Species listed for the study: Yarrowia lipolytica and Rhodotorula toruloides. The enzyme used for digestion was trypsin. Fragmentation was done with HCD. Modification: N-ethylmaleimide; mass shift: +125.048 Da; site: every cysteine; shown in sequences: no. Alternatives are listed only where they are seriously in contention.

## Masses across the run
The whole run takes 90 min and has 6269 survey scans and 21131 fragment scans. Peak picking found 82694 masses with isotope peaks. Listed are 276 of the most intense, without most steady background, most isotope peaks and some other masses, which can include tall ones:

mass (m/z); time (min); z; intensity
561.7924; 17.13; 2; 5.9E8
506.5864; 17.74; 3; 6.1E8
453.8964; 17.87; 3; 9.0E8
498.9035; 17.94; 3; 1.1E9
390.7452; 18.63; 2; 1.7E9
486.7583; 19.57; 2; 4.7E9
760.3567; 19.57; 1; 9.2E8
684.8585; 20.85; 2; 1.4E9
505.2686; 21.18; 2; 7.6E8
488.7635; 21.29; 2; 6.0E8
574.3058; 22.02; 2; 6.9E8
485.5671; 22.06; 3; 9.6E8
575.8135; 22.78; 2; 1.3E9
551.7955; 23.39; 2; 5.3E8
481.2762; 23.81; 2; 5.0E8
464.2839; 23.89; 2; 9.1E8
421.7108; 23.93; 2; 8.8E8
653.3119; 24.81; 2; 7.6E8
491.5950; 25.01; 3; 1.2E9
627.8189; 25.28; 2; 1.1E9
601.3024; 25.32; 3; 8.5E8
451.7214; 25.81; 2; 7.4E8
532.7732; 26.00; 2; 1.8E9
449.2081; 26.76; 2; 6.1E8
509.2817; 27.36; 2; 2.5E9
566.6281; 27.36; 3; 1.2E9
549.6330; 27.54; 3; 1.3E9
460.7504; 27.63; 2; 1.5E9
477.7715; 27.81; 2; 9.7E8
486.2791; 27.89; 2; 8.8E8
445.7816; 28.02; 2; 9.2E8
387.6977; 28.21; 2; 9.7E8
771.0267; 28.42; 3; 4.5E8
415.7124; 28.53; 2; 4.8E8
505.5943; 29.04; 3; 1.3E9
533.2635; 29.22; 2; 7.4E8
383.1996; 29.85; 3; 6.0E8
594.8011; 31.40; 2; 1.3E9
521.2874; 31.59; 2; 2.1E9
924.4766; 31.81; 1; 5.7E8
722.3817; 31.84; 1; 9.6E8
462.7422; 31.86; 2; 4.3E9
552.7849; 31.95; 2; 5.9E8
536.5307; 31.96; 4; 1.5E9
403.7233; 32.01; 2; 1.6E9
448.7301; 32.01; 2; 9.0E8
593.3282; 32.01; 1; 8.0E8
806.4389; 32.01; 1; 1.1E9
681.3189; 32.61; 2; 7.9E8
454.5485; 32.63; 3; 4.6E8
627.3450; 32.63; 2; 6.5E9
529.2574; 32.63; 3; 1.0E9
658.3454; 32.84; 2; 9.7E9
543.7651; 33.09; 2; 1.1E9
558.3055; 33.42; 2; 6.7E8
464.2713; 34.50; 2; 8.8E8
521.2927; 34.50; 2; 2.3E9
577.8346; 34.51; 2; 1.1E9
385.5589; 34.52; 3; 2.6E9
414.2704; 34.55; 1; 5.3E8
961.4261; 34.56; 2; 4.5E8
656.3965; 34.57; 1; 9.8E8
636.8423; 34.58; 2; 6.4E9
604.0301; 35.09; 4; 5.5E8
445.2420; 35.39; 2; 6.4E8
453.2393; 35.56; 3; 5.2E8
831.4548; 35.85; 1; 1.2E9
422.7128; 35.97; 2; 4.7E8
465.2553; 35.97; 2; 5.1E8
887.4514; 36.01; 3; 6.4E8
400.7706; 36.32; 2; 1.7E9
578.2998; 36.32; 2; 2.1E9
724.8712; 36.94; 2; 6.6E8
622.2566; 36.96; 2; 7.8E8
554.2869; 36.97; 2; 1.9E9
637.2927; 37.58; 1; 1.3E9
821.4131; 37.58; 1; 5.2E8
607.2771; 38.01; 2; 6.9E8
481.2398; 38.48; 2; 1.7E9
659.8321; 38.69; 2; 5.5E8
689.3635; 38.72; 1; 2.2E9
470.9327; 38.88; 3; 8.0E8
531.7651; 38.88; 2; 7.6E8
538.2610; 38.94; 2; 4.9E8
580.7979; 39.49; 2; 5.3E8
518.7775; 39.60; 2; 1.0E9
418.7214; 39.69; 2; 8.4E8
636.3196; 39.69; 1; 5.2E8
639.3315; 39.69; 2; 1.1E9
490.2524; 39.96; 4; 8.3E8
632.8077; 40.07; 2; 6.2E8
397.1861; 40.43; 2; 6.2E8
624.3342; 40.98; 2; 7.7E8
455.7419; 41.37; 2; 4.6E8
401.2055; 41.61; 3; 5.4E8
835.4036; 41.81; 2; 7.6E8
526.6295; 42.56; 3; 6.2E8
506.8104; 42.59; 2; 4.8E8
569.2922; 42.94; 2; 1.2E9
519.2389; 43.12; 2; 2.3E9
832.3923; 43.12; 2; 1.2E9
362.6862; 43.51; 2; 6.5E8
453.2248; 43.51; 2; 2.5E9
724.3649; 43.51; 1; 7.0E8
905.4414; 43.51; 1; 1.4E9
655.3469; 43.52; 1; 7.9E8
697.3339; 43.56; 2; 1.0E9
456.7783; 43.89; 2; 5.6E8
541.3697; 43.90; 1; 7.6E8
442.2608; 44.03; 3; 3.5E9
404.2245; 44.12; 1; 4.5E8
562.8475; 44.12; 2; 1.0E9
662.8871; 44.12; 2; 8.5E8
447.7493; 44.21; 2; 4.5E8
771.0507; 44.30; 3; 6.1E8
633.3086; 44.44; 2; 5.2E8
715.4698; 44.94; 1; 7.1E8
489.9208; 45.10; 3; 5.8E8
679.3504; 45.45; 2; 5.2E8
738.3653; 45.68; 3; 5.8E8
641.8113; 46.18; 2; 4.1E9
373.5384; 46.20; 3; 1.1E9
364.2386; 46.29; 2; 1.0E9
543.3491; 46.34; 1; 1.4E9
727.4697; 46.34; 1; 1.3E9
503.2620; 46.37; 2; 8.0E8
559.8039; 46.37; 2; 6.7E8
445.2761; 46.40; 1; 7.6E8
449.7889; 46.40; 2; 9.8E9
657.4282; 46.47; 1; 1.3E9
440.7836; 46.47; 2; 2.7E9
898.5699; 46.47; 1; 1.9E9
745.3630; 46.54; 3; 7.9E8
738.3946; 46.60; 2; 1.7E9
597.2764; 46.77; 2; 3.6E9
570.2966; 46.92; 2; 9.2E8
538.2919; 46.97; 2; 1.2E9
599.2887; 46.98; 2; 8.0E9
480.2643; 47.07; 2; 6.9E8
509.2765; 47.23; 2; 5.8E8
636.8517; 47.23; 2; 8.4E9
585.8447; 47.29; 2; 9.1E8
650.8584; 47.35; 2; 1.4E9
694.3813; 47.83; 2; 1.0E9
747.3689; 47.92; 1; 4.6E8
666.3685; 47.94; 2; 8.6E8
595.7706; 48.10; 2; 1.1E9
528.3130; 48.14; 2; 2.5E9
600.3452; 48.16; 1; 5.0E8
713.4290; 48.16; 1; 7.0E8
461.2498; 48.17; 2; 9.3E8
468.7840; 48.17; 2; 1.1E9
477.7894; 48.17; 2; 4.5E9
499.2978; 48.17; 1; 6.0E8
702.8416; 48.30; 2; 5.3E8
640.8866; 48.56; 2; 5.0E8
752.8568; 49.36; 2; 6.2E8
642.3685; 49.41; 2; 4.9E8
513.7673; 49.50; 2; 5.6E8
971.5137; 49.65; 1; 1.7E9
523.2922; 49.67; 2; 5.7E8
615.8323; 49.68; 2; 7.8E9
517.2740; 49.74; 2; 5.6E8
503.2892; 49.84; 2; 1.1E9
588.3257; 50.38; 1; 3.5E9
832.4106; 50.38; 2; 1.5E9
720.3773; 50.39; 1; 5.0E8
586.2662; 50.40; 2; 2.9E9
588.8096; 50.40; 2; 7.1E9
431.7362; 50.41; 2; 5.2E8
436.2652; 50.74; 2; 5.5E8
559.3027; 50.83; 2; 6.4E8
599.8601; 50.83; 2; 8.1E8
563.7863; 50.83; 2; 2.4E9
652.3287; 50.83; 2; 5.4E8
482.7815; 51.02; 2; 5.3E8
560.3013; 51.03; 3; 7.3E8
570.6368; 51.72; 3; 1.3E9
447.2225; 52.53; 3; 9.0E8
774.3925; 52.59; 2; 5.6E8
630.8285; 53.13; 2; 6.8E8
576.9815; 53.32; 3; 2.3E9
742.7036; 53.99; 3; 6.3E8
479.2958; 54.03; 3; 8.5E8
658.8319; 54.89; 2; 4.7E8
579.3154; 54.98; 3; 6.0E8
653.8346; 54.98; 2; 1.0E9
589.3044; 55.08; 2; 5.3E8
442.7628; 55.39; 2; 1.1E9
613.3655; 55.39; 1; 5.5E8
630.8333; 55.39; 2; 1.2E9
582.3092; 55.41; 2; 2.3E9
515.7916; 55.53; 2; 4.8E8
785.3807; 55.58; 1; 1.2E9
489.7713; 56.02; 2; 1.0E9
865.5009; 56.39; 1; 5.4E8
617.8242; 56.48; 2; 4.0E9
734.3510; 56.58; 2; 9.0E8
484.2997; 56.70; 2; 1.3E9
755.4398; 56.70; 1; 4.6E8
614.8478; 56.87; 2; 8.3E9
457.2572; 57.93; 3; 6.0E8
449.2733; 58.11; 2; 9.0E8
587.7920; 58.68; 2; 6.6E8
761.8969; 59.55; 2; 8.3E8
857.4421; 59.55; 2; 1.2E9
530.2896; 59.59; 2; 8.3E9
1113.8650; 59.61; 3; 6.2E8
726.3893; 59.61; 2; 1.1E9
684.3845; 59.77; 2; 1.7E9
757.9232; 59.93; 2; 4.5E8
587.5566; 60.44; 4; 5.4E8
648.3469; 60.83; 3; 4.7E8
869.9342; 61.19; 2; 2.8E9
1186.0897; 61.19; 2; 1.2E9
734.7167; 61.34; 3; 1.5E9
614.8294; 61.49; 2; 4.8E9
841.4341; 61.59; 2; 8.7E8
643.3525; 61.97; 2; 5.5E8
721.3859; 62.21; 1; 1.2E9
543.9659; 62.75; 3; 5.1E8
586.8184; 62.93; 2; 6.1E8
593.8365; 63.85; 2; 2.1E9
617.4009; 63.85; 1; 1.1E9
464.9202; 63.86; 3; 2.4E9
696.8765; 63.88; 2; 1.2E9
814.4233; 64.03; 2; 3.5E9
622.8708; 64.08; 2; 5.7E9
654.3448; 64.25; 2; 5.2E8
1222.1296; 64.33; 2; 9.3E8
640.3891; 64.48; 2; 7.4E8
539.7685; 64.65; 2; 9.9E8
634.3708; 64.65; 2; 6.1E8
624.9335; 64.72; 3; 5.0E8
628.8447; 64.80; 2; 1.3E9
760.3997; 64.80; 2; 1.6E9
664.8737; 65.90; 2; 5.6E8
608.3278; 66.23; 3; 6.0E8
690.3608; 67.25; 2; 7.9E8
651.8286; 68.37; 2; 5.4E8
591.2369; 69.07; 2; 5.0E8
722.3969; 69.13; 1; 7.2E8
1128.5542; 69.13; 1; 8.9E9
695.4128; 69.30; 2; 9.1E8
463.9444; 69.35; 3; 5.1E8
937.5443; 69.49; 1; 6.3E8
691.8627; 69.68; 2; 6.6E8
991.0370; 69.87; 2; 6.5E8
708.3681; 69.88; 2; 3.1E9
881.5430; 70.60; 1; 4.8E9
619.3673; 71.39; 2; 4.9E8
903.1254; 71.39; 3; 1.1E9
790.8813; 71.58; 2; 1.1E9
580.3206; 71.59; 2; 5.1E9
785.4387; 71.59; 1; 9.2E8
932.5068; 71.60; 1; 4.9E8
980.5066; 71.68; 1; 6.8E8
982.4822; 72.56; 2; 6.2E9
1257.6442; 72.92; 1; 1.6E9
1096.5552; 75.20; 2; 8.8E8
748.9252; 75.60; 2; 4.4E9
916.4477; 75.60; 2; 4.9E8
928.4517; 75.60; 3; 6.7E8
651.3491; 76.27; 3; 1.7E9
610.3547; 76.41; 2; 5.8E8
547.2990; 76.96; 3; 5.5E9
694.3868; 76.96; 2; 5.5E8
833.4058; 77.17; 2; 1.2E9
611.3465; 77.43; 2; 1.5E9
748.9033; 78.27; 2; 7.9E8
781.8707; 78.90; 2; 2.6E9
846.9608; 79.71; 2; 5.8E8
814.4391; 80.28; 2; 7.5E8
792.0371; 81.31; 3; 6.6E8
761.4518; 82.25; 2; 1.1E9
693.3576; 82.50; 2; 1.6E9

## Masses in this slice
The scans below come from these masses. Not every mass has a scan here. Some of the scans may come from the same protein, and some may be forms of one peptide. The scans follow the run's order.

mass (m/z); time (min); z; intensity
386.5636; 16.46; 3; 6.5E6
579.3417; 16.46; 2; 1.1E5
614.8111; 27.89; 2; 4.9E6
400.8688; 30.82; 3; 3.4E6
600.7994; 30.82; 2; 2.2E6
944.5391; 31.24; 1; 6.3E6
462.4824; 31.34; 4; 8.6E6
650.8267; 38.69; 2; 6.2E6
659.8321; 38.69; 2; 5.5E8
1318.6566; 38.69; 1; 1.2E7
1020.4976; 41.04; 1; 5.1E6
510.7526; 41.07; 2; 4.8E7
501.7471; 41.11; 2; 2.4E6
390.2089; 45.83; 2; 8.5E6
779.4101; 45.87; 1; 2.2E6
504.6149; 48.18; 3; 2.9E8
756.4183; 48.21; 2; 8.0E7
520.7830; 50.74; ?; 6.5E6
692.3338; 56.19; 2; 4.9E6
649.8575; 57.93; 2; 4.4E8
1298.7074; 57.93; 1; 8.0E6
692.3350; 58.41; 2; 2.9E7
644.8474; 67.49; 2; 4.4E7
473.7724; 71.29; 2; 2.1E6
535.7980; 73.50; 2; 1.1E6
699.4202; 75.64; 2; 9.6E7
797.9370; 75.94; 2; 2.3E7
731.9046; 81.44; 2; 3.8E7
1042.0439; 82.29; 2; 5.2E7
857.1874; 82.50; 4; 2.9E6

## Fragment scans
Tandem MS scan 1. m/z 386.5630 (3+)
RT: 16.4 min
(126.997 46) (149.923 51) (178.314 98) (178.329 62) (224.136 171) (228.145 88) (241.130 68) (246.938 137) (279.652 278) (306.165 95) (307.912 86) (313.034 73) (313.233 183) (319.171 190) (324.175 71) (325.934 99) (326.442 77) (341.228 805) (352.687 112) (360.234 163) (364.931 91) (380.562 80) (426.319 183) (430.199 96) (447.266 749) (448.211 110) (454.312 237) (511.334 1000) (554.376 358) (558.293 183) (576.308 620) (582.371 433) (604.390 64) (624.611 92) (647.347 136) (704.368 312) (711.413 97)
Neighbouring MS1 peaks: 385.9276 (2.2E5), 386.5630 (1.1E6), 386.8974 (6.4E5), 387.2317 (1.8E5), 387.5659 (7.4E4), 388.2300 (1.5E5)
Sequence: RALLGAESGRK, probability 99%
Peak identities: {"y4++": 224.14, "b2": 228.15, "y5-H2O++": 279.65, "a3": 313.23, "y6++": 324.18, "b3": 341.23, "y7++": 352.69, "y3": 360.23, "p-H2O+++": 380.56, "a4": 426.32, "y4": 447.27, "b4": 454.31, "b5": 511.33, "a6": 554.38, "y5-H2O": 558.29, "y5": 576.31, "b6": 582.37, "y6": 647.35, "y7": 704.37, "b7": 711.41}

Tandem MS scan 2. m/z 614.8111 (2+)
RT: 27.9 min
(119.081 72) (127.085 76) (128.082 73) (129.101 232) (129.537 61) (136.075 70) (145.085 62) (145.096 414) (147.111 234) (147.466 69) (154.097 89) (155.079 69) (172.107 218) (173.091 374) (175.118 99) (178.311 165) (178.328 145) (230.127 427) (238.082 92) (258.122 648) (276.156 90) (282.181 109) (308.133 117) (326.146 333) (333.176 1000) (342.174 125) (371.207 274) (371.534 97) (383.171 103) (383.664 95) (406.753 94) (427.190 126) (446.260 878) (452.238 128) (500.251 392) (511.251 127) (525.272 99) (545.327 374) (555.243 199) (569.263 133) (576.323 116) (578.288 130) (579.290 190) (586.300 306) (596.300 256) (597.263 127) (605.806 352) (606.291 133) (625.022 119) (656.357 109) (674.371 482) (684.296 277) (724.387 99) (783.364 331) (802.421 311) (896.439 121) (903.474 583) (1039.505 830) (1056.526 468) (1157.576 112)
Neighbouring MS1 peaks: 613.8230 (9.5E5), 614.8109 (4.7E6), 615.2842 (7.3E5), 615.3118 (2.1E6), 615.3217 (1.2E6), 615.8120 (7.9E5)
Sequence: ATH[Oxidation]TQEVLGEK, probability 90%
Peak identities: {"y1-H2O": 129.10, "a2": 145.10, "y1": 147.11, "b2-H2O": 155.08, "b2": 173.09, "y2": 276.16, "b3-H2O": 308.13, "b3": 326.15, "y3": 333.18, "b7-NH3++": 383.66, "b4": 427.19, "y4": 446.26, "y8++": 452.24, "y5": 545.33, "b5": 555.24, "y10++": 579.29, "p-H2O++": 605.81, "p-NH3++": 606.29, "y6-H2O": 656.36, "y6": 674.37, "b6": 684.30, "b7": 783.36, "y7": 802.42, "b8": 896.44, "y8": 903.47, "y9-NH3": 1039.51, "y9": 1056.53, "y10": 1157.58}

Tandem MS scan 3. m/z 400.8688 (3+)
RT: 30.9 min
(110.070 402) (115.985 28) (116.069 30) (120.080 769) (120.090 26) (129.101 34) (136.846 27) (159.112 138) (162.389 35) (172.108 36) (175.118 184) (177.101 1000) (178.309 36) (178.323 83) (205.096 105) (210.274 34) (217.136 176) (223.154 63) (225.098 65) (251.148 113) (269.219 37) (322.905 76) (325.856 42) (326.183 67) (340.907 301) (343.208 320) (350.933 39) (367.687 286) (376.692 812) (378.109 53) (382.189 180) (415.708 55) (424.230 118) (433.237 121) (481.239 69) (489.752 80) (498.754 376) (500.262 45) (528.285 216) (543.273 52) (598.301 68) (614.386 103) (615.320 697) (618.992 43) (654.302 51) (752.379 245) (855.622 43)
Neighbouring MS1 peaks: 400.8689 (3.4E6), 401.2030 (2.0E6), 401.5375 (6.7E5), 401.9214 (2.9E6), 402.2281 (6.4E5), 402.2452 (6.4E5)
Sequence: GFMLHSGQPAR, probability 99%
Peak identities: {"imm(H)": 110.07, "imm(F)": 120.08, "y3++": 172.11, "y1": 175.12, "a2": 177.10, "b2": 205.10, "internal LH-CO": 223.15, "internal HS": 225.10, "internal LH": 251.15, "y3-NH3": 326.18, "y3": 343.21, "y7-H2O++": 367.69, "y7++": 376.69, "internal MLH": 382.19, "y8-H2O++": 424.23, "y8++": 433.24, "y9-H2O++": 489.75, "y9++": 498.75, "y5": 528.29, "y6-NH3": 598.30, "y6": 615.32, "y7": 752.38}

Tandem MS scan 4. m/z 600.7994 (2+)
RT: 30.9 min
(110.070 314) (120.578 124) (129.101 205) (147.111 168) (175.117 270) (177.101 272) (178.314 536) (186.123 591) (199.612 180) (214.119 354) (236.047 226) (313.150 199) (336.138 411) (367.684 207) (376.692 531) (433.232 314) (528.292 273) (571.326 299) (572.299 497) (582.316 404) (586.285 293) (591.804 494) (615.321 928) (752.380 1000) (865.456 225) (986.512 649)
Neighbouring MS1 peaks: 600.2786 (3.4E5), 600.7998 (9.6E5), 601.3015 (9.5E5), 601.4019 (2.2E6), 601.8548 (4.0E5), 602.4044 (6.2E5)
Same neutral mass as scan 3, at another charge and at about the same time. Shared peaks include scan 3's y1, y5, y6, y7, y7++ and y8++.
Sequence: GFMLHSGQPAR, probability 99%
Peak identities: {"imm(H)": 110.07, "y1": 175.12, "a2": 177.10, "b3": 336.14, "y7-H2O++": 367.68, "y7++": 376.69, "y8++": 433.23, "y5": 528.29, "y10++": 572.30, "b5": 586.29, "p-H2O++": 591.80, "y6": 615.32, "y7": 752.38, "y8": 865.46}

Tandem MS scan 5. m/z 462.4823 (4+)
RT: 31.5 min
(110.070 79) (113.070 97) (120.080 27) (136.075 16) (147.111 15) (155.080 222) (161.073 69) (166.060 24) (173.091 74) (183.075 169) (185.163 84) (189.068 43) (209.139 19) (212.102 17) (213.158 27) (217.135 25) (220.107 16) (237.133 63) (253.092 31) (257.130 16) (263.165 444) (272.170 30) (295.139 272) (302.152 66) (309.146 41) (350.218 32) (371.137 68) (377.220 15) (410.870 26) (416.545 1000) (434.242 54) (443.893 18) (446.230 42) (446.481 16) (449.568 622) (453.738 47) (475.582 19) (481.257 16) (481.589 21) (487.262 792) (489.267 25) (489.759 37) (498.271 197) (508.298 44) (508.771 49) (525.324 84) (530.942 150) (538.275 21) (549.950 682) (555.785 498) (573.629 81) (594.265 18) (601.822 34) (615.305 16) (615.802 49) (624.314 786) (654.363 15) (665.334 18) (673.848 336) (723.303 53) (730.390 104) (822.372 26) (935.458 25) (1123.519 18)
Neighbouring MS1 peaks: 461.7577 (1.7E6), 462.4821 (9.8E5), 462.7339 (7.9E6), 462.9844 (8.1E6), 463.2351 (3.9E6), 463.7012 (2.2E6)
Sequence: unknown

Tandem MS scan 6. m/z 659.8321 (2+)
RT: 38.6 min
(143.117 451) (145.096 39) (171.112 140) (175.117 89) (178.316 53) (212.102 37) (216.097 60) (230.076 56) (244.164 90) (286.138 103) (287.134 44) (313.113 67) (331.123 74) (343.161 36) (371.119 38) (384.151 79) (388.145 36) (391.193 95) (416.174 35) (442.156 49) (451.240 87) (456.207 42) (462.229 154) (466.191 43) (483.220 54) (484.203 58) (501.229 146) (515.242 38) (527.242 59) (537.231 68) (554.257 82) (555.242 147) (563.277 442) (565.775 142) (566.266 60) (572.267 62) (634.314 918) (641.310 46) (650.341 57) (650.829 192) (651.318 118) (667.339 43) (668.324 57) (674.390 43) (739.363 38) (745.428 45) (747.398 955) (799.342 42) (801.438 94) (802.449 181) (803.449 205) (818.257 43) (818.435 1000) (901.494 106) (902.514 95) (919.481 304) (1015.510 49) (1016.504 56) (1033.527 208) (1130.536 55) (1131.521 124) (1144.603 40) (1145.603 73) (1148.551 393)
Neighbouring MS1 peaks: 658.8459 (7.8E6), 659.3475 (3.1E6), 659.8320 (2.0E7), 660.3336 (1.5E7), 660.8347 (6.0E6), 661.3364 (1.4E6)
Sequence: GIDNTALATASER, probability 99%
Peak identities: {"a2": 143.12, "b2": 171.11, "y1": 175.12, "internal NT": 216.10, "internal DN": 230.08, "b3": 286.14, "y2-NH3": 287.13, "internal DNT-H2O": 313.11, "internal DNT": 331.12, "internal IDN": 343.16, "y3": 391.19, "y9-H2O++": 451.24, "y4": 462.23, "b5-H2O": 483.22, "b5-NH3": 484.20, "b5": 501.23, "b6-H2O": 554.26, "b6-NH3": 555.24, "y5": 563.28, "y11-H2O++": 565.78, "y11-NH3++": 566.27, "b6": 572.27, "y6": 634.31, "p-H2O++": 650.83, "p-NH3++": 651.32, "b7-H2O": 667.34, "b7-NH3": 668.32, "b8-NH3": 739.36, "y7": 747.40, "y8": 818.44, "y9": 919.48, "b11": 1015.51, "y10-NH3": 1016.50, "y10": 1033.53, "y11-H2O": 1130.54, "y11-NH3": 1131.52, "y11": 1148.55}

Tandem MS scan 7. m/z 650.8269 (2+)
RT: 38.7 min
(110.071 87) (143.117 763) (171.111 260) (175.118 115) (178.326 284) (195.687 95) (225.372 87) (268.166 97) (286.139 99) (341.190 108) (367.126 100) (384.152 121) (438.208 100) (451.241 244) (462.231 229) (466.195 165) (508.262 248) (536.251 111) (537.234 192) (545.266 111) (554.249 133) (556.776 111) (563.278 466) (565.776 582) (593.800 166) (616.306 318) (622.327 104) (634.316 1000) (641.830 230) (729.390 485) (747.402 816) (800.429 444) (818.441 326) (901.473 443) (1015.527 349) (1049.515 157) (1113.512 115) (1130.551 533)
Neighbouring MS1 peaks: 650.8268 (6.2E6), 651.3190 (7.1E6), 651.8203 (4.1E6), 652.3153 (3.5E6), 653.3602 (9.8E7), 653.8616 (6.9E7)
Compared with scan 6, this peptide measures about 18.01 Da lighter. The peaks in common include scan 6's b2, b3, y1, y4, y5, y6, y7 and y8. Moved by the same mass: scan 6's b6 to 554.25, y9 to 901.47, y10 to 1015.53, y11 to 1130.55.
Sequence: GIDNT[Dehydrated]ALATASER, probability 85% / another sequence or form, probability 15%
Peak identities: {"a2": 143.12, "b2": 171.11, "y1": 175.12, "internal T[Dehydrated]AL": 268.17, "b3": 286.14, "internal DNT[Dehydrated]A": 384.15, "y9++": 451.24, "y4": 462.23, "b5-NH3": 466.20, "y10++": 508.26, "b6-H2O": 536.25, "b6-NH3": 537.23, "y5-H2O": 545.27, "b6": 554.25, "y11-H2O++": 556.78, "y5": 563.28, "y11++": 565.78, "y6-H2O": 616.31, "y12++": 622.33, "y6": 634.32, "p-H2O++": 641.83, "y7-H2O": 729.39, "y7": 747.40, "y8-H2O": 800.43, "y8": 818.44, "y9": 901.47, "y10": 1015.53, "y11-NH3": 1113.51, "y11": 1130.55}

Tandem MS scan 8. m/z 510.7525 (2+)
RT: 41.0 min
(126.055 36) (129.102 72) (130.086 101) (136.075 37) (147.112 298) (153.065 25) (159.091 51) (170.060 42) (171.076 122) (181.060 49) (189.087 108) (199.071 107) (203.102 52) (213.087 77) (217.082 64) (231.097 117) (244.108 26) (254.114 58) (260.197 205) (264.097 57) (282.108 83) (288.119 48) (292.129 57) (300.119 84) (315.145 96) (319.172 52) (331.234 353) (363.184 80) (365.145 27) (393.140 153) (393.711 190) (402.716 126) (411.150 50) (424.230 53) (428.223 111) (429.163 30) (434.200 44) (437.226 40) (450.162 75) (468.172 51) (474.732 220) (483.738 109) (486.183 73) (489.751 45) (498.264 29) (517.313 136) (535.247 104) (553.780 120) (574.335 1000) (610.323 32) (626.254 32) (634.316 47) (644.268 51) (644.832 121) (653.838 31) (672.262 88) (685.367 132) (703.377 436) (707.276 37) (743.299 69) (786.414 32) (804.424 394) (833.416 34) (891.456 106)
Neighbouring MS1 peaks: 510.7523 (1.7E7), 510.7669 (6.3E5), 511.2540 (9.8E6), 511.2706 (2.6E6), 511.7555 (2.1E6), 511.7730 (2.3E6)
Sequence: ESTEGWALK, probability 99%
Peak identities: {"y1-H2O": 129.10, "y1-NH3": 130.09, "y1": 147.11, "imm(W)": 159.09, "a2": 189.09, "b2-H2O": 199.07, "internal TE-CO": 203.10, "internal TE-H2O": 213.09, "b2": 217.08, "internal TE": 231.10, "internal GW": 244.11, "y2": 260.20, "internal TEG": 288.12, "b3-H2O": 300.12, "internal GWA": 315.15, "y3": 331.23, "y7-H2O++": 393.71, "y7++": 402.72, "b4-H2O": 429.16, "y8-H2O++": 437.23, "b5-H2O": 486.18, "y4": 517.31, "y5": 574.34, "b6-H2O": 672.26, "y6-H2O": 685.37, "y6": 703.38, "b7-H2O": 743.30, "y7-H2O": 786.41, "y7": 804.42, "y8": 891.46}
Looks chimeric with: TRLPHNQMQISVVTDGSR (4+, m/z 510.52): y3 319.17, y4 434.20, y5 535.25, y6 634.32

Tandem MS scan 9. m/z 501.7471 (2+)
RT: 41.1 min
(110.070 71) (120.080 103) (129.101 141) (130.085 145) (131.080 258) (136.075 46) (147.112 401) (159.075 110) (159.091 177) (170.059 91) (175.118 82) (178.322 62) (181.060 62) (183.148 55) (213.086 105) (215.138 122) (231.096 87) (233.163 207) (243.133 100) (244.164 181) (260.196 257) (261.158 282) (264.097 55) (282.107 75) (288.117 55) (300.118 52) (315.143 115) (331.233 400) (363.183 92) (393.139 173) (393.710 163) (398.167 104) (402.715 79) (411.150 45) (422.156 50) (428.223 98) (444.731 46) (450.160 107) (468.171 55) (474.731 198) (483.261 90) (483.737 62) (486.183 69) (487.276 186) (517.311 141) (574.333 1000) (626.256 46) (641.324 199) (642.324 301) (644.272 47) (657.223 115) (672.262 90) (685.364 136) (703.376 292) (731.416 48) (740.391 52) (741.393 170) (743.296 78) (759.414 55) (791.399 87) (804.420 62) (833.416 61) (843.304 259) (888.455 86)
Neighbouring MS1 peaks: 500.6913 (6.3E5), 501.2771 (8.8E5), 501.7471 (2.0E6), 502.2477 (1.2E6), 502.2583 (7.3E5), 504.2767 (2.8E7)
Compared with scan 8, this peptide measures about 18.01 Da lighter. Shared peaks include that scan's y1, y2, y3, y4, y5, y6, y7 and y7++.
Sequence: ES[Dehydrated]TEGWALK, probability 50% / E[Dehydrated]STEGWALK, probability 40%
The fragments leave the site open.
Peak identities for the leading candidate: {"y1-H2O": 129.10, "y1-NH3": 130.09, "y1": 147.11, "imm(W)": 159.09, "b2-H2O": 181.06, "internal TE-H2O": 213.09, "internal TE": 231.10, "y2": 260.20, "b3-H2O": 282.11, "internal TEG": 288.12, "b3": 300.12, "internal GWA": 315.14, "y3": 331.23, "y7-H2O++": 393.71, "y7++": 402.72, "b4-H2O": 411.15, "y8-H2O++": 428.22, "b5-H2O": 468.17, "b5": 486.18, "y4": 517.31, "y5": 574.33, "b6": 672.26, "y6-H2O": 685.36, "y6": 703.38, "b7": 743.30, "y7": 804.42}

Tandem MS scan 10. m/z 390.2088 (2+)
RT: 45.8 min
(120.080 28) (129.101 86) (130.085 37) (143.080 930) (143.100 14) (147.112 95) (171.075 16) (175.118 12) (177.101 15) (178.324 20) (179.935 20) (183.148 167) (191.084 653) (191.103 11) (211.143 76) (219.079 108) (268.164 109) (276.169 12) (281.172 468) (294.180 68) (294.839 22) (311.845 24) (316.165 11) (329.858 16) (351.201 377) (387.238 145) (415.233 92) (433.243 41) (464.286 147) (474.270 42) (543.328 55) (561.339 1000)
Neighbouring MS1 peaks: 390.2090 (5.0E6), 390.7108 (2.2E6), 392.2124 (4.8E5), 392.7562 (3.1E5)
Sequence: SMPIGFK, probability 99%
Peak identities: {"imm(F)": 120.08, "y1-H2O": 129.10, "y1-NH3": 130.09, "y1": 147.11, "internal PI-CO": 183.15, "a2": 191.08, "internal PI": 211.14, "b2": 219.08, "internal PIG": 268.16, "y2-H2O": 276.17, "y5++": 281.17, "y2": 294.18, "y3": 351.20, "internal PIGF": 415.23, "y4": 464.29, "y5": 561.34}

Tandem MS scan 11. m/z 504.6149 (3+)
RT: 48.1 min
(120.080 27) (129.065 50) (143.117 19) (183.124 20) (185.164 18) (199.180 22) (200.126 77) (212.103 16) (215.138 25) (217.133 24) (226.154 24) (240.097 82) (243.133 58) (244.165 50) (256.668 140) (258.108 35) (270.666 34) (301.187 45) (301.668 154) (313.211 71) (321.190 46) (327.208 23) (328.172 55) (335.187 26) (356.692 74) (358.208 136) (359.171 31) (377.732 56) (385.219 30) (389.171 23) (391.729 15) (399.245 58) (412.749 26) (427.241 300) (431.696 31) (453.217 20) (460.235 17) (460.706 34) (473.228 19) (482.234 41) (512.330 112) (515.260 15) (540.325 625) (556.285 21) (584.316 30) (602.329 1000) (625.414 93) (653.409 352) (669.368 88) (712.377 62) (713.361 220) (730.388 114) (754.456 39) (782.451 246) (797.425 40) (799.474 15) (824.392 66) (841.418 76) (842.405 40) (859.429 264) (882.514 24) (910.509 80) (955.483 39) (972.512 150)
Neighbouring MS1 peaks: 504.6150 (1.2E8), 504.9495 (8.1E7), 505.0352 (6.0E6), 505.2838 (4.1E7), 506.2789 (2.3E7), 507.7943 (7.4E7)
Sequence: GRNVIIEQPFGGPK, probability 99%
Peak identities: {"imm(F)": 120.08, "internal GGP": 212.10, "internal IE-CO": 215.14, "y2-H2O": 226.15, "internal EQ-H2O": 240.10, "internal IE": 243.13, "y2": 244.17, "internal EQ": 258.11, "b5++": 270.67, "y3": 301.19, "y6++": 301.67, "b6++": 327.21, "b3": 328.17, "y4": 358.21, "internal PFGG": 359.17, "b7++": 391.73, "a4": 399.25, "b4": 427.24, "a5": 512.33, "b5": 540.33, "y6": 602.33, "a6": 625.41, "b6": 653.41, "y7-NH3": 713.36, "y7": 730.39, "a7": 754.46, "b7": 782.45, "y8-H2O": 841.42, "y8-NH3": 842.41, "y8": 859.43, "a8": 882.51, "b8": 910.51, "y9-NH3": 955.48, "y9": 972.51}

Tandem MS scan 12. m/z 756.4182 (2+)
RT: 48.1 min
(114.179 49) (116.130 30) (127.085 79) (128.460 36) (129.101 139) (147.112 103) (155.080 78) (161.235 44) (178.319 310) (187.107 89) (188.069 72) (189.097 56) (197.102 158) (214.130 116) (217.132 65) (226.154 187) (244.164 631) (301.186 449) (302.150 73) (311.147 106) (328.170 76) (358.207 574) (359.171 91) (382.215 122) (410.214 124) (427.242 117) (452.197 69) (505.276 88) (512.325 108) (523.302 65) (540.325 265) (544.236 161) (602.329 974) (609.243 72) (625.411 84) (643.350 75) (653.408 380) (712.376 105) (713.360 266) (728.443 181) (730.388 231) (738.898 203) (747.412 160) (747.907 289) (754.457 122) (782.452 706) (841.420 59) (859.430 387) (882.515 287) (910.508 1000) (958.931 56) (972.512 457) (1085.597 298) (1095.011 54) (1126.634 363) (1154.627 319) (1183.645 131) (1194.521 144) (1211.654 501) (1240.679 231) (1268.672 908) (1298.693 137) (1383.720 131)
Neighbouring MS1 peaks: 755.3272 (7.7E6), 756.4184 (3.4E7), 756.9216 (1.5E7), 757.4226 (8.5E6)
Same neutral mass as scan 11, at another charge and at about the same time. Recurring here: that scan's b8, y2, y3, y4, y6, y7, y8 and y9.
Sequence: GRNVIIEQPFGGPK, probability 99%
Peak identities: {"internal GP-CO": 127.09, "y1-H2O": 129.10, "y1": 147.11, "internal GP": 155.08, "b2-NH3": 197.10, "b2": 214.13, "y2-H2O": 226.15, "y2": 244.16, "y3": 301.19, "internal PFG": 302.15, "b3-NH3": 311.15, "b3": 328.17, "y4": 358.21, "internal PFGG": 359.17, "b4-NH3": 410.21, "b4": 427.24, "y5": 505.28, "b5-NH3": 523.30, "b5": 540.33, "y6": 602.33, "a6": 625.41, "b6": 653.41, "y7-NH3": 713.36, "y7": 730.39, "p-H2O++": 747.41, "p-NH3++": 747.91, "a7": 754.46, "b7": 782.45, "y8-H2O": 841.42, "y8": 859.43, "a8": 882.52, "b8": 910.51, "y9": 972.51, "y10": 1085.60, "a10": 1126.63, "b10": 1154.63, "b11": 1211.65, "a12": 1240.68, "b12": 1268.67}

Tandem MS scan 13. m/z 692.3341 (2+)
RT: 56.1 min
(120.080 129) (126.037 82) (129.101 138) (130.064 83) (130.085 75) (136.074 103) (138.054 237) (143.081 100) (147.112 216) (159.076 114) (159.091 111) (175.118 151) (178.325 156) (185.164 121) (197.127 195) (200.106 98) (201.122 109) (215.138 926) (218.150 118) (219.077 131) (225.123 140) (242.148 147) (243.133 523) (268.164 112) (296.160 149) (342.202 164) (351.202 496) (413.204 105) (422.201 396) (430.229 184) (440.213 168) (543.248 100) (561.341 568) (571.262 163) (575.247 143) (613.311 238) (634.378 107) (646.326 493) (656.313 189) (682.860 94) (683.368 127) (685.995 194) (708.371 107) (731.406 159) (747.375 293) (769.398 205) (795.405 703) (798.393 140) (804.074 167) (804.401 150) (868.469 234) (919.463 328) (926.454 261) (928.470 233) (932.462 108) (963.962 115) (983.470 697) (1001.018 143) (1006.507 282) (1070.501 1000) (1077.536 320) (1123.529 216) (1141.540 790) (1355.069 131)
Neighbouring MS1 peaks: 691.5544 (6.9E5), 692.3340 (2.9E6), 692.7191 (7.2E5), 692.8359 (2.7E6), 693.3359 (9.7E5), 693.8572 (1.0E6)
Relative to scan 10, the neutral mass is about 604.25 Da heavier. The peaks in common include scan 10's y1, y3 and y5.
Sequence: ELASGMSM[Oxidation]PIGFK, probability 99%
Peak identities: {"imm(F)": 120.08, "y1-H2O": 129.10, "y1-NH3": 130.09, "y1": 147.11, "internal AS": 159.08, "a2": 215.14, "internal MS": 219.08, "b2-H2O": 225.12, "b2": 243.13, "internal PIG": 268.16, "b3-H2O": 296.16, "y3": 351.20, "b5-H2O": 440.21, "y5": 561.34, "y11++": 571.26, "y6": 708.37, "y7-CH4SO": 731.41, "y7": 795.41, "y9-CH4SO": 919.46, "y8": 926.45, "y9": 983.47, "y10-CH4SO": 1006.51, "y10": 1070.50, "y11-CH4SO": 1077.54, "y11-H2O": 1123.53, "y11": 1141.54}

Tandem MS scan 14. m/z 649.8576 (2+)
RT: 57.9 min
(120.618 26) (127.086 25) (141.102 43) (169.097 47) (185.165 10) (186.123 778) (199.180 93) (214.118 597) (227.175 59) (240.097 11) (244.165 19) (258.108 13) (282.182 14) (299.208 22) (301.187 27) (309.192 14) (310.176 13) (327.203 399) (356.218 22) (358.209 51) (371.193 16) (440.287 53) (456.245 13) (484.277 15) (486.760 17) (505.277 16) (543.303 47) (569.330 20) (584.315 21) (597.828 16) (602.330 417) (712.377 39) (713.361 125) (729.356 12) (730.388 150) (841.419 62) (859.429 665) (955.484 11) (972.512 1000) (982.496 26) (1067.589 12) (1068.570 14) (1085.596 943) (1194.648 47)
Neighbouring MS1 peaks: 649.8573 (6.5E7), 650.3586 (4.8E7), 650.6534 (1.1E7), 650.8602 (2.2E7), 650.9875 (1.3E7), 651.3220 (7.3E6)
Relative to scan 12, the neutral mass is about 213.12 Da lighter. The peaks in common include scan 12's y3, y4, y5, y6, y7, y8, y9 and y10. Shifted by that mass: that scan's b4 to 214.12 (b2 here), b5 to 327.20 (b3 here), b6 to 440.29 (b4 here), b7 to 569.33 (b5 here).
Sequence: NVIIEQPFGGPK, probability 99%
Peak identities: {"a2": 186.12, "internal II-CO": 199.18, "b2": 214.12, "internal II": 227.18, "internal EQ-H2O": 240.10, "y2": 244.17, "internal EQ": 258.11, "a3": 299.21, "y3": 301.19, "b3-H2O": 309.19, "b3-NH3": 310.18, "b3": 327.20, "internal IIE": 356.22, "y4": 358.21, "internal IEQ": 371.19, "b4": 440.29, "internal IIEQ": 484.28, "y9++": 486.76, "y5": 505.28, "y10++": 543.30, "b5": 569.33, "y6": 602.33, "y7-NH3": 713.36, "y7": 730.39, "y8-H2O": 841.42, "y8": 859.43, "y9-NH3": 955.48, "y9": 972.51, "y10-H2O": 1067.59, "y10-NH3": 1068.57, "y10": 1085.60}

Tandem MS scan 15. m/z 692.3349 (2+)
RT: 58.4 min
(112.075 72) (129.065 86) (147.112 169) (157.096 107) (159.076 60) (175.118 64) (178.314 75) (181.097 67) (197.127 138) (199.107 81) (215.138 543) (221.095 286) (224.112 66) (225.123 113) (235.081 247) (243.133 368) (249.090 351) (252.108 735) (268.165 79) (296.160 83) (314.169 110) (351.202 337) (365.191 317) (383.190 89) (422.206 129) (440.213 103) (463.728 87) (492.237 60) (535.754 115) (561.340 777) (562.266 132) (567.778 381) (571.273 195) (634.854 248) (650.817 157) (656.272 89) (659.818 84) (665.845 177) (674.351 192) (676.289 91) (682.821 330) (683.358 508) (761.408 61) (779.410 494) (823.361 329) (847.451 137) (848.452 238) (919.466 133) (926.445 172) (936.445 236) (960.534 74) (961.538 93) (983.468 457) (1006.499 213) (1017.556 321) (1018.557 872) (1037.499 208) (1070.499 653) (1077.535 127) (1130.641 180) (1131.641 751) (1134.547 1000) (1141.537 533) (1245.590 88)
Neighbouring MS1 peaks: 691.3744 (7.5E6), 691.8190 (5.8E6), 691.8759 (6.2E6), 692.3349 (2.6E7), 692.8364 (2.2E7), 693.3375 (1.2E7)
The same precursor as scan 13, but 2 min later. A modification may sit on another residue here, which would move the fragments between the two sites. Shared peaks include scan 13's y1, y3, y5, y8, y9, y10, y11 and y11++.
Sequence: ELASGM[Oxidation]SMPIGFK, probability 99%
Peak identities: {"y1": 147.11, "a2": 215.14, "b2-H2O": 225.12, "b2": 243.13, "internal PIG": 268.17, "b3-H2O": 296.16, "b3": 314.17, "y3": 351.20, "b4-H2O": 383.19, "b5-H2O": 440.21, "y8++": 463.73, "y9++": 492.24, "y10++": 535.75, "y5": 561.34, "y11-H2O++": 562.27, "y11++": 571.27, "y7-H2O": 761.41, "y7": 779.41, "y9-CH4SO": 919.47, "y8": 926.45, "y9": 983.47, "y10-CH4SO": 1006.50, "y10": 1070.50, "y11-CH4SO": 1077.54, "y11": 1141.54}
Looks chimeric with: NHLGLSELITER (2+, m/z 691.37): y1 175.12, b2 252.11, b3 365.19, y7 847.45, y8 960.53, y9 1017.56, y10 1130.64

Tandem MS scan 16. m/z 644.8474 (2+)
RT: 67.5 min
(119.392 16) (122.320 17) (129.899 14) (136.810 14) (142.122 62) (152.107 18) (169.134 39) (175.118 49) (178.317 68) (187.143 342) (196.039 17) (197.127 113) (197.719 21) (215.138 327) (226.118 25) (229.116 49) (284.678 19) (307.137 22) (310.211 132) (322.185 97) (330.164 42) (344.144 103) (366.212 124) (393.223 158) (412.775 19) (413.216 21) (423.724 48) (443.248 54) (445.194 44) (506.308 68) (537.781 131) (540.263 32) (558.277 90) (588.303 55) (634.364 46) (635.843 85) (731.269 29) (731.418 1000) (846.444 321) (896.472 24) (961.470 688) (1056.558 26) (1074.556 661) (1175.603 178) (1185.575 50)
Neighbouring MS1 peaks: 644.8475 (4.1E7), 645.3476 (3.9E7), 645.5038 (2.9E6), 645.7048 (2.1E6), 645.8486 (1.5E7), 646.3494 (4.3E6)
Sequence: LTLDDPQIAFR, probability 99%
Peak identities: {"y1": 175.12, "a2": 187.14, "b2-H2O": 197.13, "b2": 215.14, "internal PQ": 226.12, "internal LD": 229.12, "b3-H2O": 310.21, "y2": 322.19, "internal TLD": 330.16, "internal LDD": 344.14, "y6++": 366.21, "y3": 393.22, "y7++": 423.72, "b4": 443.25, "internal TLDD": 445.19, "y4": 506.31, "y9++": 537.78, "b5-H2O": 540.26, "b5": 558.28, "y10++": 588.30, "y5": 634.36, "p-H2O++": 635.84, "y6": 731.42, "y7": 846.44, "b8": 896.47, "y8": 961.47, "y9": 1074.56, "y10": 1175.60}

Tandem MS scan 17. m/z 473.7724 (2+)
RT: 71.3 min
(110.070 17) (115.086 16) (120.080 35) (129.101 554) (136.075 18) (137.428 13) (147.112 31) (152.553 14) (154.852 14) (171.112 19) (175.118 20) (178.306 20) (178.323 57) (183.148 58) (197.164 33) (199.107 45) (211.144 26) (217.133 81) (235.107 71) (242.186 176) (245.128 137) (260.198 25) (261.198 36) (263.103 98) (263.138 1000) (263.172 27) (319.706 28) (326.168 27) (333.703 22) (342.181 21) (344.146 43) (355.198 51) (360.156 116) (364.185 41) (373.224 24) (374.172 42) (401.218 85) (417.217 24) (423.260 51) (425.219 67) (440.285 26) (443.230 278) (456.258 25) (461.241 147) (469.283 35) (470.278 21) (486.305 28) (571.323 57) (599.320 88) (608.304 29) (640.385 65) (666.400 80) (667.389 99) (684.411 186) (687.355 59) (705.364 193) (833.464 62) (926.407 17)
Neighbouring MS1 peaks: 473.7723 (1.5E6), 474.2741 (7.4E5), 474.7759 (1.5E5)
Sequence: no reliable match

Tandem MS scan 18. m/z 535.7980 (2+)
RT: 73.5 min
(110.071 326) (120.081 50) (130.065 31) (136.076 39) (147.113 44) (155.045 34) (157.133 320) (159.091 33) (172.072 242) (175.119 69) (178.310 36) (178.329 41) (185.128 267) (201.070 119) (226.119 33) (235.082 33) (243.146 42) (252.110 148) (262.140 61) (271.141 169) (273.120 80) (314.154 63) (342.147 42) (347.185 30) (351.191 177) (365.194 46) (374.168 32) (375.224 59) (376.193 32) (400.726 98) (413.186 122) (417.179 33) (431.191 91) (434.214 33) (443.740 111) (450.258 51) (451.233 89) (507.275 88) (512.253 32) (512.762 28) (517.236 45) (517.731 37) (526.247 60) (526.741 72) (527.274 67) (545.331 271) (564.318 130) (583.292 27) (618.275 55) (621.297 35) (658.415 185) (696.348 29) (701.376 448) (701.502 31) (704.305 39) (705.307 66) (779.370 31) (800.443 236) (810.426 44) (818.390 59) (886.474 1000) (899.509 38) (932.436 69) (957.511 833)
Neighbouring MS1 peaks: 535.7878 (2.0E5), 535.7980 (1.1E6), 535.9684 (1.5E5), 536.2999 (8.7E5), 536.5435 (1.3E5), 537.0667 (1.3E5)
Sequence: IACLGLLDK, probability 99%
Peak identities: {"y1": 147.11, "a2": 157.13, "b2": 185.13, "y2": 262.14, "internal CL-CO": 314.15, "internal CL": 342.15, "y3": 375.22, "b3": 413.19, "y7++": 443.74, "internal CLGL": 512.25, "y5": 545.33, "b5": 583.29, "y6": 658.42, "y7": 886.47, "y8": 957.51}

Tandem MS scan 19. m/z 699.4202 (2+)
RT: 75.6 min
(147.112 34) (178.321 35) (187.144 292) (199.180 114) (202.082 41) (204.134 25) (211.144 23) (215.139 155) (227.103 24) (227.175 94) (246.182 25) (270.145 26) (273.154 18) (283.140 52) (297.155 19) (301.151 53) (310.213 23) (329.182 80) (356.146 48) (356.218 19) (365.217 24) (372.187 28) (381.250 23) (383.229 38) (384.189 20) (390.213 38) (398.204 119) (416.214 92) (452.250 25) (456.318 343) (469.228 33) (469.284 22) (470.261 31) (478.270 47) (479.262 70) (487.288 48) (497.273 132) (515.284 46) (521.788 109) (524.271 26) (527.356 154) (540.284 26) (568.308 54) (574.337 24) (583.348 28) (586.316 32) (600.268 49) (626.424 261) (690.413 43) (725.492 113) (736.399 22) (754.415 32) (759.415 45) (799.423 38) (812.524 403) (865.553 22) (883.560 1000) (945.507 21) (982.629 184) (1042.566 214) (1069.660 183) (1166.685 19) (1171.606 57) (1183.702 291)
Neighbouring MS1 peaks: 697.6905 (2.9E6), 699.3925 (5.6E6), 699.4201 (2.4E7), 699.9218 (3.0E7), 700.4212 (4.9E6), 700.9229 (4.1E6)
Sequence: TLNSVASVVAPLVK, probability 99%
Peak identities: {"y1": 147.11, "a2": 187.14, "internal NS": 202.08, "internal PL": 211.14, "b2": 215.14, "y2": 246.18, "internal NSV-H2O": 283.14, "internal NSV": 301.15, "internal PLV": 310.21, "b3": 329.18, "internal NSVA": 372.19, "internal VAPL": 381.25, "b4-H2O": 398.20, "b4": 416.21, "y4": 456.32, "a5": 487.29, "b5-H2O": 497.27, "b5": 515.28, "y5": 527.36, "b6-H2O": 568.31, "y12-H2O++": 583.35, "b6": 586.32, "y6": 626.42, "p-H2O++": 690.41, "y7": 725.49, "b8-H2O": 754.42, "y8": 812.52, "y9-H2O": 865.55, "y9": 883.56, "y10": 982.63, "y11": 1069.66, "y12-NH3": 1166.69, "y12": 1183.70}

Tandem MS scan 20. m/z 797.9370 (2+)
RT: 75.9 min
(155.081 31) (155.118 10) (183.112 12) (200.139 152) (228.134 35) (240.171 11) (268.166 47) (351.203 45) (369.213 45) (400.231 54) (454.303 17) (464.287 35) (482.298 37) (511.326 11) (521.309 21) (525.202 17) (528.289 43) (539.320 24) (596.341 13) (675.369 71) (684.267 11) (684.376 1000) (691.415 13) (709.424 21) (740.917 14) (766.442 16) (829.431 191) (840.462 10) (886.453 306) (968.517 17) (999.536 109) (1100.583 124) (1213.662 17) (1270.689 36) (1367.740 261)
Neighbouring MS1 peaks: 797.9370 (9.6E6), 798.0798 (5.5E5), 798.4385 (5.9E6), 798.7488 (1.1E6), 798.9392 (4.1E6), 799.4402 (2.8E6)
Sequence: NIPGLTLGPGFGAPAGR, probability 99%
Peak identities: {"internal PG": 155.08, "a2": 200.14, "b2": 228.13, "internal IPG": 268.17, "internal PGLT": 369.21, "y4": 400.23, "internal PGLTL": 482.30, "y6": 528.29, "internal PGLTLG": 539.32, "b6": 596.34, "y15++": 684.38, "b7-H2O": 691.42, "b7": 709.42, "y16++": 740.92, "b8": 766.44, "y9": 829.43, "y10": 886.45, "y11": 999.54, "y12": 1100.58, "y13": 1213.66, "y14": 1270.69, "y15": 1367.74}

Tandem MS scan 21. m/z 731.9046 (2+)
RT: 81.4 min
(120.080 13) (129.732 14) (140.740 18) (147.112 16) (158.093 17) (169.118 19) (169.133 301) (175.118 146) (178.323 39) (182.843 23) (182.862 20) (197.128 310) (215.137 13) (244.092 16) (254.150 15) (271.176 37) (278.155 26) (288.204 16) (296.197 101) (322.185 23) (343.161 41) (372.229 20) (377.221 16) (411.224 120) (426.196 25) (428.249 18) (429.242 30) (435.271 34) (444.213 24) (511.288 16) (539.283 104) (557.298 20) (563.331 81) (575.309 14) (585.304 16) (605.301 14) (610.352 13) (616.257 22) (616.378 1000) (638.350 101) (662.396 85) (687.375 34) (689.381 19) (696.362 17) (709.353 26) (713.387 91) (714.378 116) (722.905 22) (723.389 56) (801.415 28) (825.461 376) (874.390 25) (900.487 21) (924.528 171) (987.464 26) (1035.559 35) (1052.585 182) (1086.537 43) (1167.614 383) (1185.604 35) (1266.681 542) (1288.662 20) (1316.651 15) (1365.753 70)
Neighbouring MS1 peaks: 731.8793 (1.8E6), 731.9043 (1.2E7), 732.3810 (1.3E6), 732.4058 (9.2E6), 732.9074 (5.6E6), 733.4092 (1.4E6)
Sequence: PVVDQVYVQLFR, probability 99%
Peak identities: {"imm(F)": 120.08, "y1-NH3": 158.09, "a2": 169.13, "y1": 175.12, "b2": 197.13, "internal DQ": 244.09, "b3": 296.20, "y2": 322.19, "internal VDQ": 343.16, "b4": 411.22, "y3": 435.27, "a5": 511.29, "b5": 539.28, "y4": 563.33, "y9-H2O++": 575.31, "a6": 610.35, "b6": 638.35, "y5": 662.40, "p-H2O++": 722.91, "p-NH3++": 723.39, "b7": 801.42, "y6": 825.46, "b8": 900.49, "y7": 924.53, "y8-NH3": 1035.56, "y8": 1052.59, "y9": 1167.61, "y10": 1266.68, "y11": 1365.75}

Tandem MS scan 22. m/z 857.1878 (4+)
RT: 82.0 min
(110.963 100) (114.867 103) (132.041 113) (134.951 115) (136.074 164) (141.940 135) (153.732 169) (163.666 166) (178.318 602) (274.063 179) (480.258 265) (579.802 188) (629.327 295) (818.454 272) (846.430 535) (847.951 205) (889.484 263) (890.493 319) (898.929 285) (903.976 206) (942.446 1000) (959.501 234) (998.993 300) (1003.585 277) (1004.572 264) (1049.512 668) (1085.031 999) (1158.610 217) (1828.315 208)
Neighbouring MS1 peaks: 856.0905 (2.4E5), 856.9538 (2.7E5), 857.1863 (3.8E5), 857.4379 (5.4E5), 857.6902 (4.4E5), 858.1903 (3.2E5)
Sequence: RAITTSSEIAQVATISANGDEHVGNLIAQAMEK, probability 90%
Peak identities: {"b9++": 480.26, "b11++": 579.80, "b8": 846.43, "y17++": 898.93, "y18++": 942.45, "b9": 959.50, "y19++": 998.99, "y20++": 1049.51, "y21++": 1085.03, "b11": 1158.61}

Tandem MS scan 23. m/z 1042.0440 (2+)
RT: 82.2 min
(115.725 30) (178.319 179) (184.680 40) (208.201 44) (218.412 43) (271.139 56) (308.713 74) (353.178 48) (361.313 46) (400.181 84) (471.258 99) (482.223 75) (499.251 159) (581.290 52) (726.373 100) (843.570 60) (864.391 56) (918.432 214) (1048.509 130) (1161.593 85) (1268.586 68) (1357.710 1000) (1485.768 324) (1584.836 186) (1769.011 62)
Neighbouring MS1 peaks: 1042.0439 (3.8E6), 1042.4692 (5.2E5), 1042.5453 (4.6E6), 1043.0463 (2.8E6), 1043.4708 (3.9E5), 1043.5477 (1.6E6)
Sequence: VEGNVVQPVLLANVTEDMR, probability 90%
Peak identities: {"internal GNV": 271.14, "b4": 400.18, "a5": 471.26, "b5-NH3": 482.22, "b5": 499.25, "y10++": 581.29, "b7": 726.37, "y7": 864.39, "y9": 1048.51, "y10": 1161.59, "y12": 1357.71, "y13": 1485.77, "y14": 1584.84}

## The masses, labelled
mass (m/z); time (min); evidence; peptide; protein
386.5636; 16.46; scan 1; RALLGAESGRK; 3-deoxy-7-phosphoheptulonate synthase (A0A2T0AFG1)
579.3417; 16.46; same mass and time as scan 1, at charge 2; RALLGAESGRK; 3-deoxy-7-phosphoheptulonate synthase (A0A2T0AFG1)
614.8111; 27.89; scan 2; ATH[Oxidation]TQEVLGEK; 40S ribosomal protein S3 (A0A511KRP3)
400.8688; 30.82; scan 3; GFMLHSGQPAR; 40S ribosomal protein S3 (A0A511KRP3)
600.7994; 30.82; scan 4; GFMLHSGQPAR; 40S ribosomal protein S3 (A0A511KRP3)
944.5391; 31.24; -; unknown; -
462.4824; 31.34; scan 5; unknown; -
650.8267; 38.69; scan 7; GIDNT[Dehydrated]ALATASER; 3-deoxy-7-phosphoheptulonate synthase (A0A2T0AFG1)
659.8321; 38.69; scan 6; GIDNTALATASER; 3-deoxy-7-phosphoheptulonate synthase (A0A2T0AFG1)
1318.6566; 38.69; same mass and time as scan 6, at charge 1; GIDNTALATASER; 3-deoxy-7-phosphoheptulonate synthase (A0A2T0AFG1)
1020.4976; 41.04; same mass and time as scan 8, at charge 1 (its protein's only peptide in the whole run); ESTEGWALK; FGENESH: predicted gene_10.142 protein (A0A0K3CIG3) (rests on one peptide)
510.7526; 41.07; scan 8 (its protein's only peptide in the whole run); ESTEGWALK; FGENESH: predicted gene_10.142 protein (A0A0K3CIG3) (rests on one peptide)
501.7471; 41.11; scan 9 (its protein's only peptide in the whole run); ES[Dehydrated]TEGWALK (site uncertain); FGENESH: predicted gene_10.142 protein (A0A0K3CIG3) (rests on one peptide)
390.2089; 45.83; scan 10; SMPIGFK; 3-deoxy-7-phosphoheptulonate synthase (A0A2T0AFG1)
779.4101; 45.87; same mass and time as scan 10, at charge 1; SMPIGFK; 3-deoxy-7-phosphoheptulonate synthase (A0A2T0AFG1)
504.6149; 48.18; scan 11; GRNVIIEQPFGGPK; BY PROTMAP: gi|472586386|gb|EMS23914.1| protein of chaperonin Cpn60 family [Rhodosporidium toruloides NP11] gi|647397526|emb|CDR40603.1| RHTO0S05e05380g1_1 [Rhodosporidium toruloides] (A0A0K3CM67)
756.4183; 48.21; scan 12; GRNVIIEQPFGGPK; BY PROTMAP: gi|472586386|gb|EMS23914.1| protein of chaperonin Cpn60 family [Rhodosporidium toruloides NP11] gi|647397526|emb|CDR40603.1| RHTO0S05e05380g1_1 [Rhodosporidium toruloides] (A0A0K3CM67)
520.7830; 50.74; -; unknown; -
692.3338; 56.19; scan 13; ELASGMSM[Oxidation]PIGFK; 3-deoxy-7-phosphoheptulonate synthase (A0A2T0AFG1)
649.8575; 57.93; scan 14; NVIIEQPFGGPK; BY PROTMAP: gi|472586386|gb|EMS23914.1| protein of chaperonin Cpn60 family [Rhodosporidium toruloides NP11] gi|647397526|emb|CDR40603.1| RHTO0S05e05380g1_1 [Rhodosporidium toruloides] (A0A0K3CM67)
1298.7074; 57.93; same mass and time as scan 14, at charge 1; NVIIEQPFGGPK; BY PROTMAP: gi|472586386|gb|EMS23914.1| protein of chaperonin Cpn60 family [Rhodosporidium toruloides NP11] gi|647397526|emb|CDR40603.1| RHTO0S05e05380g1_1 [Rhodosporidium toruloides] (A0A0K3CM67)
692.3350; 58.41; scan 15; ELASGM[Oxidation]SMPIGFK; 3-deoxy-7-phosphoheptulonate synthase (A0A2T0AFG1)
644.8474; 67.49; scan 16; LTLDDPQIAFR; BY PROTMAP: gi|472588285|gb|EMS25757.1| Globin domain containing protein [Rhodosporidium toruloides NP11] gi|647396072|emb|CDR38094.1| RHTO0S03e03400g1_1 [Rhodosporidium toruloides] (A0A0K3CHN7)
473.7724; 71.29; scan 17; unknown; -
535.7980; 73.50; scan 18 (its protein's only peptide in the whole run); IACLGLLDK; BY PROTMAP: gi|342318945|gb|EGU10900.1| Proteophosphoglycan ppg4 [Rhodotorula glutinis ATCC 204091] (A0A0K3CVX5) (rests on one peptide)
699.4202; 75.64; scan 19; TLNSVASVVAPLVK; BY PROTMAP: gi|472588285|gb|EMS25757.1| Globin domain containing protein [Rhodosporidium toruloides NP11] gi|647396072|emb|CDR38094.1| RHTO0S03e03400g1_1 [Rhodosporidium toruloides] (A0A0K3CHN7)
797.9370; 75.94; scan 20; NIPGLTLGPGFGAPAGR; Sm protein B (A0A2T0A2P0)
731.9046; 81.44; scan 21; PVVDQVYVQLFR; BY PROTMAP: gi|472588285|gb|EMS25757.1| Globin domain containing protein [Rhodosporidium toruloides NP11] gi|647396072|emb|CDR38094.1| RHTO0S03e03400g1_1 [Rhodosporidium toruloides] (A0A0K3CHN7)
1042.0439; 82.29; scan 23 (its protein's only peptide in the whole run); VEGNVVQPVLLANVTEDMR; Aldehyde dehydrogenase (A0A0K3C834) (rests on one peptide)
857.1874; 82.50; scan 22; RAITTSSEIAQVATISANGDEHVGNLIAQAMEK; BY PROTMAP: gi|472586386|gb|EMS23914.1| protein of chaperonin Cpn60 family [Rhodosporidium toruloides NP11] gi|647397526|emb|CDR40603.1| RHTO0S05e05380g1_1 [Rhodosporidium toruloides] (A0A0K3CM67)

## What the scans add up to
- Scans 1, 6, 7, 10, 13 and 15: 4 peptides of 3-deoxy-7-phosphoheptulonate synthase (AAT19DRAFT_12155, A0A2T0AFG1). These scans cover residues 187-199 and 367-390 of its 409 residues.
- Scans 2, 3 and 4: 2 peptides of 40S ribosomal protein S3 (Rt10032_c19g6211, A0A511KRP3). These scans cover residues 54-64 and 157-167 of its 264 residues.
- Scans 11, 12, 14 and 22: 3 peptides of BY PROTMAP: gi|472586386|gb|EMS23914.1| protein of chaperonin Cpn60 family [Rhodosporidium toruloides NP11] gi|647397526|emb|CDR40603.1| RHTO0S05e05380g1_1 [Rhodosporidium toruloides] (FGENESH: predicted gene_12.79, A0A0K3CM67). These scans cover residues 58-71 and 159-191 of its 575 residues.
- Scans 16, 19 and 21: 3 peptides of BY PROTMAP: gi|472588285|gb|EMS25757.1| Globin domain containing protein [Rhodosporidium toruloides NP11] gi|647396072|emb|CDR38094.1| RHTO0S03e03400g1_1 [Rhodosporidium toruloides] (FGENESH: predicted gene_8.174, A0A0K3CHN7). These scans cover residues 41-66 and 92-102 of its 227 residues.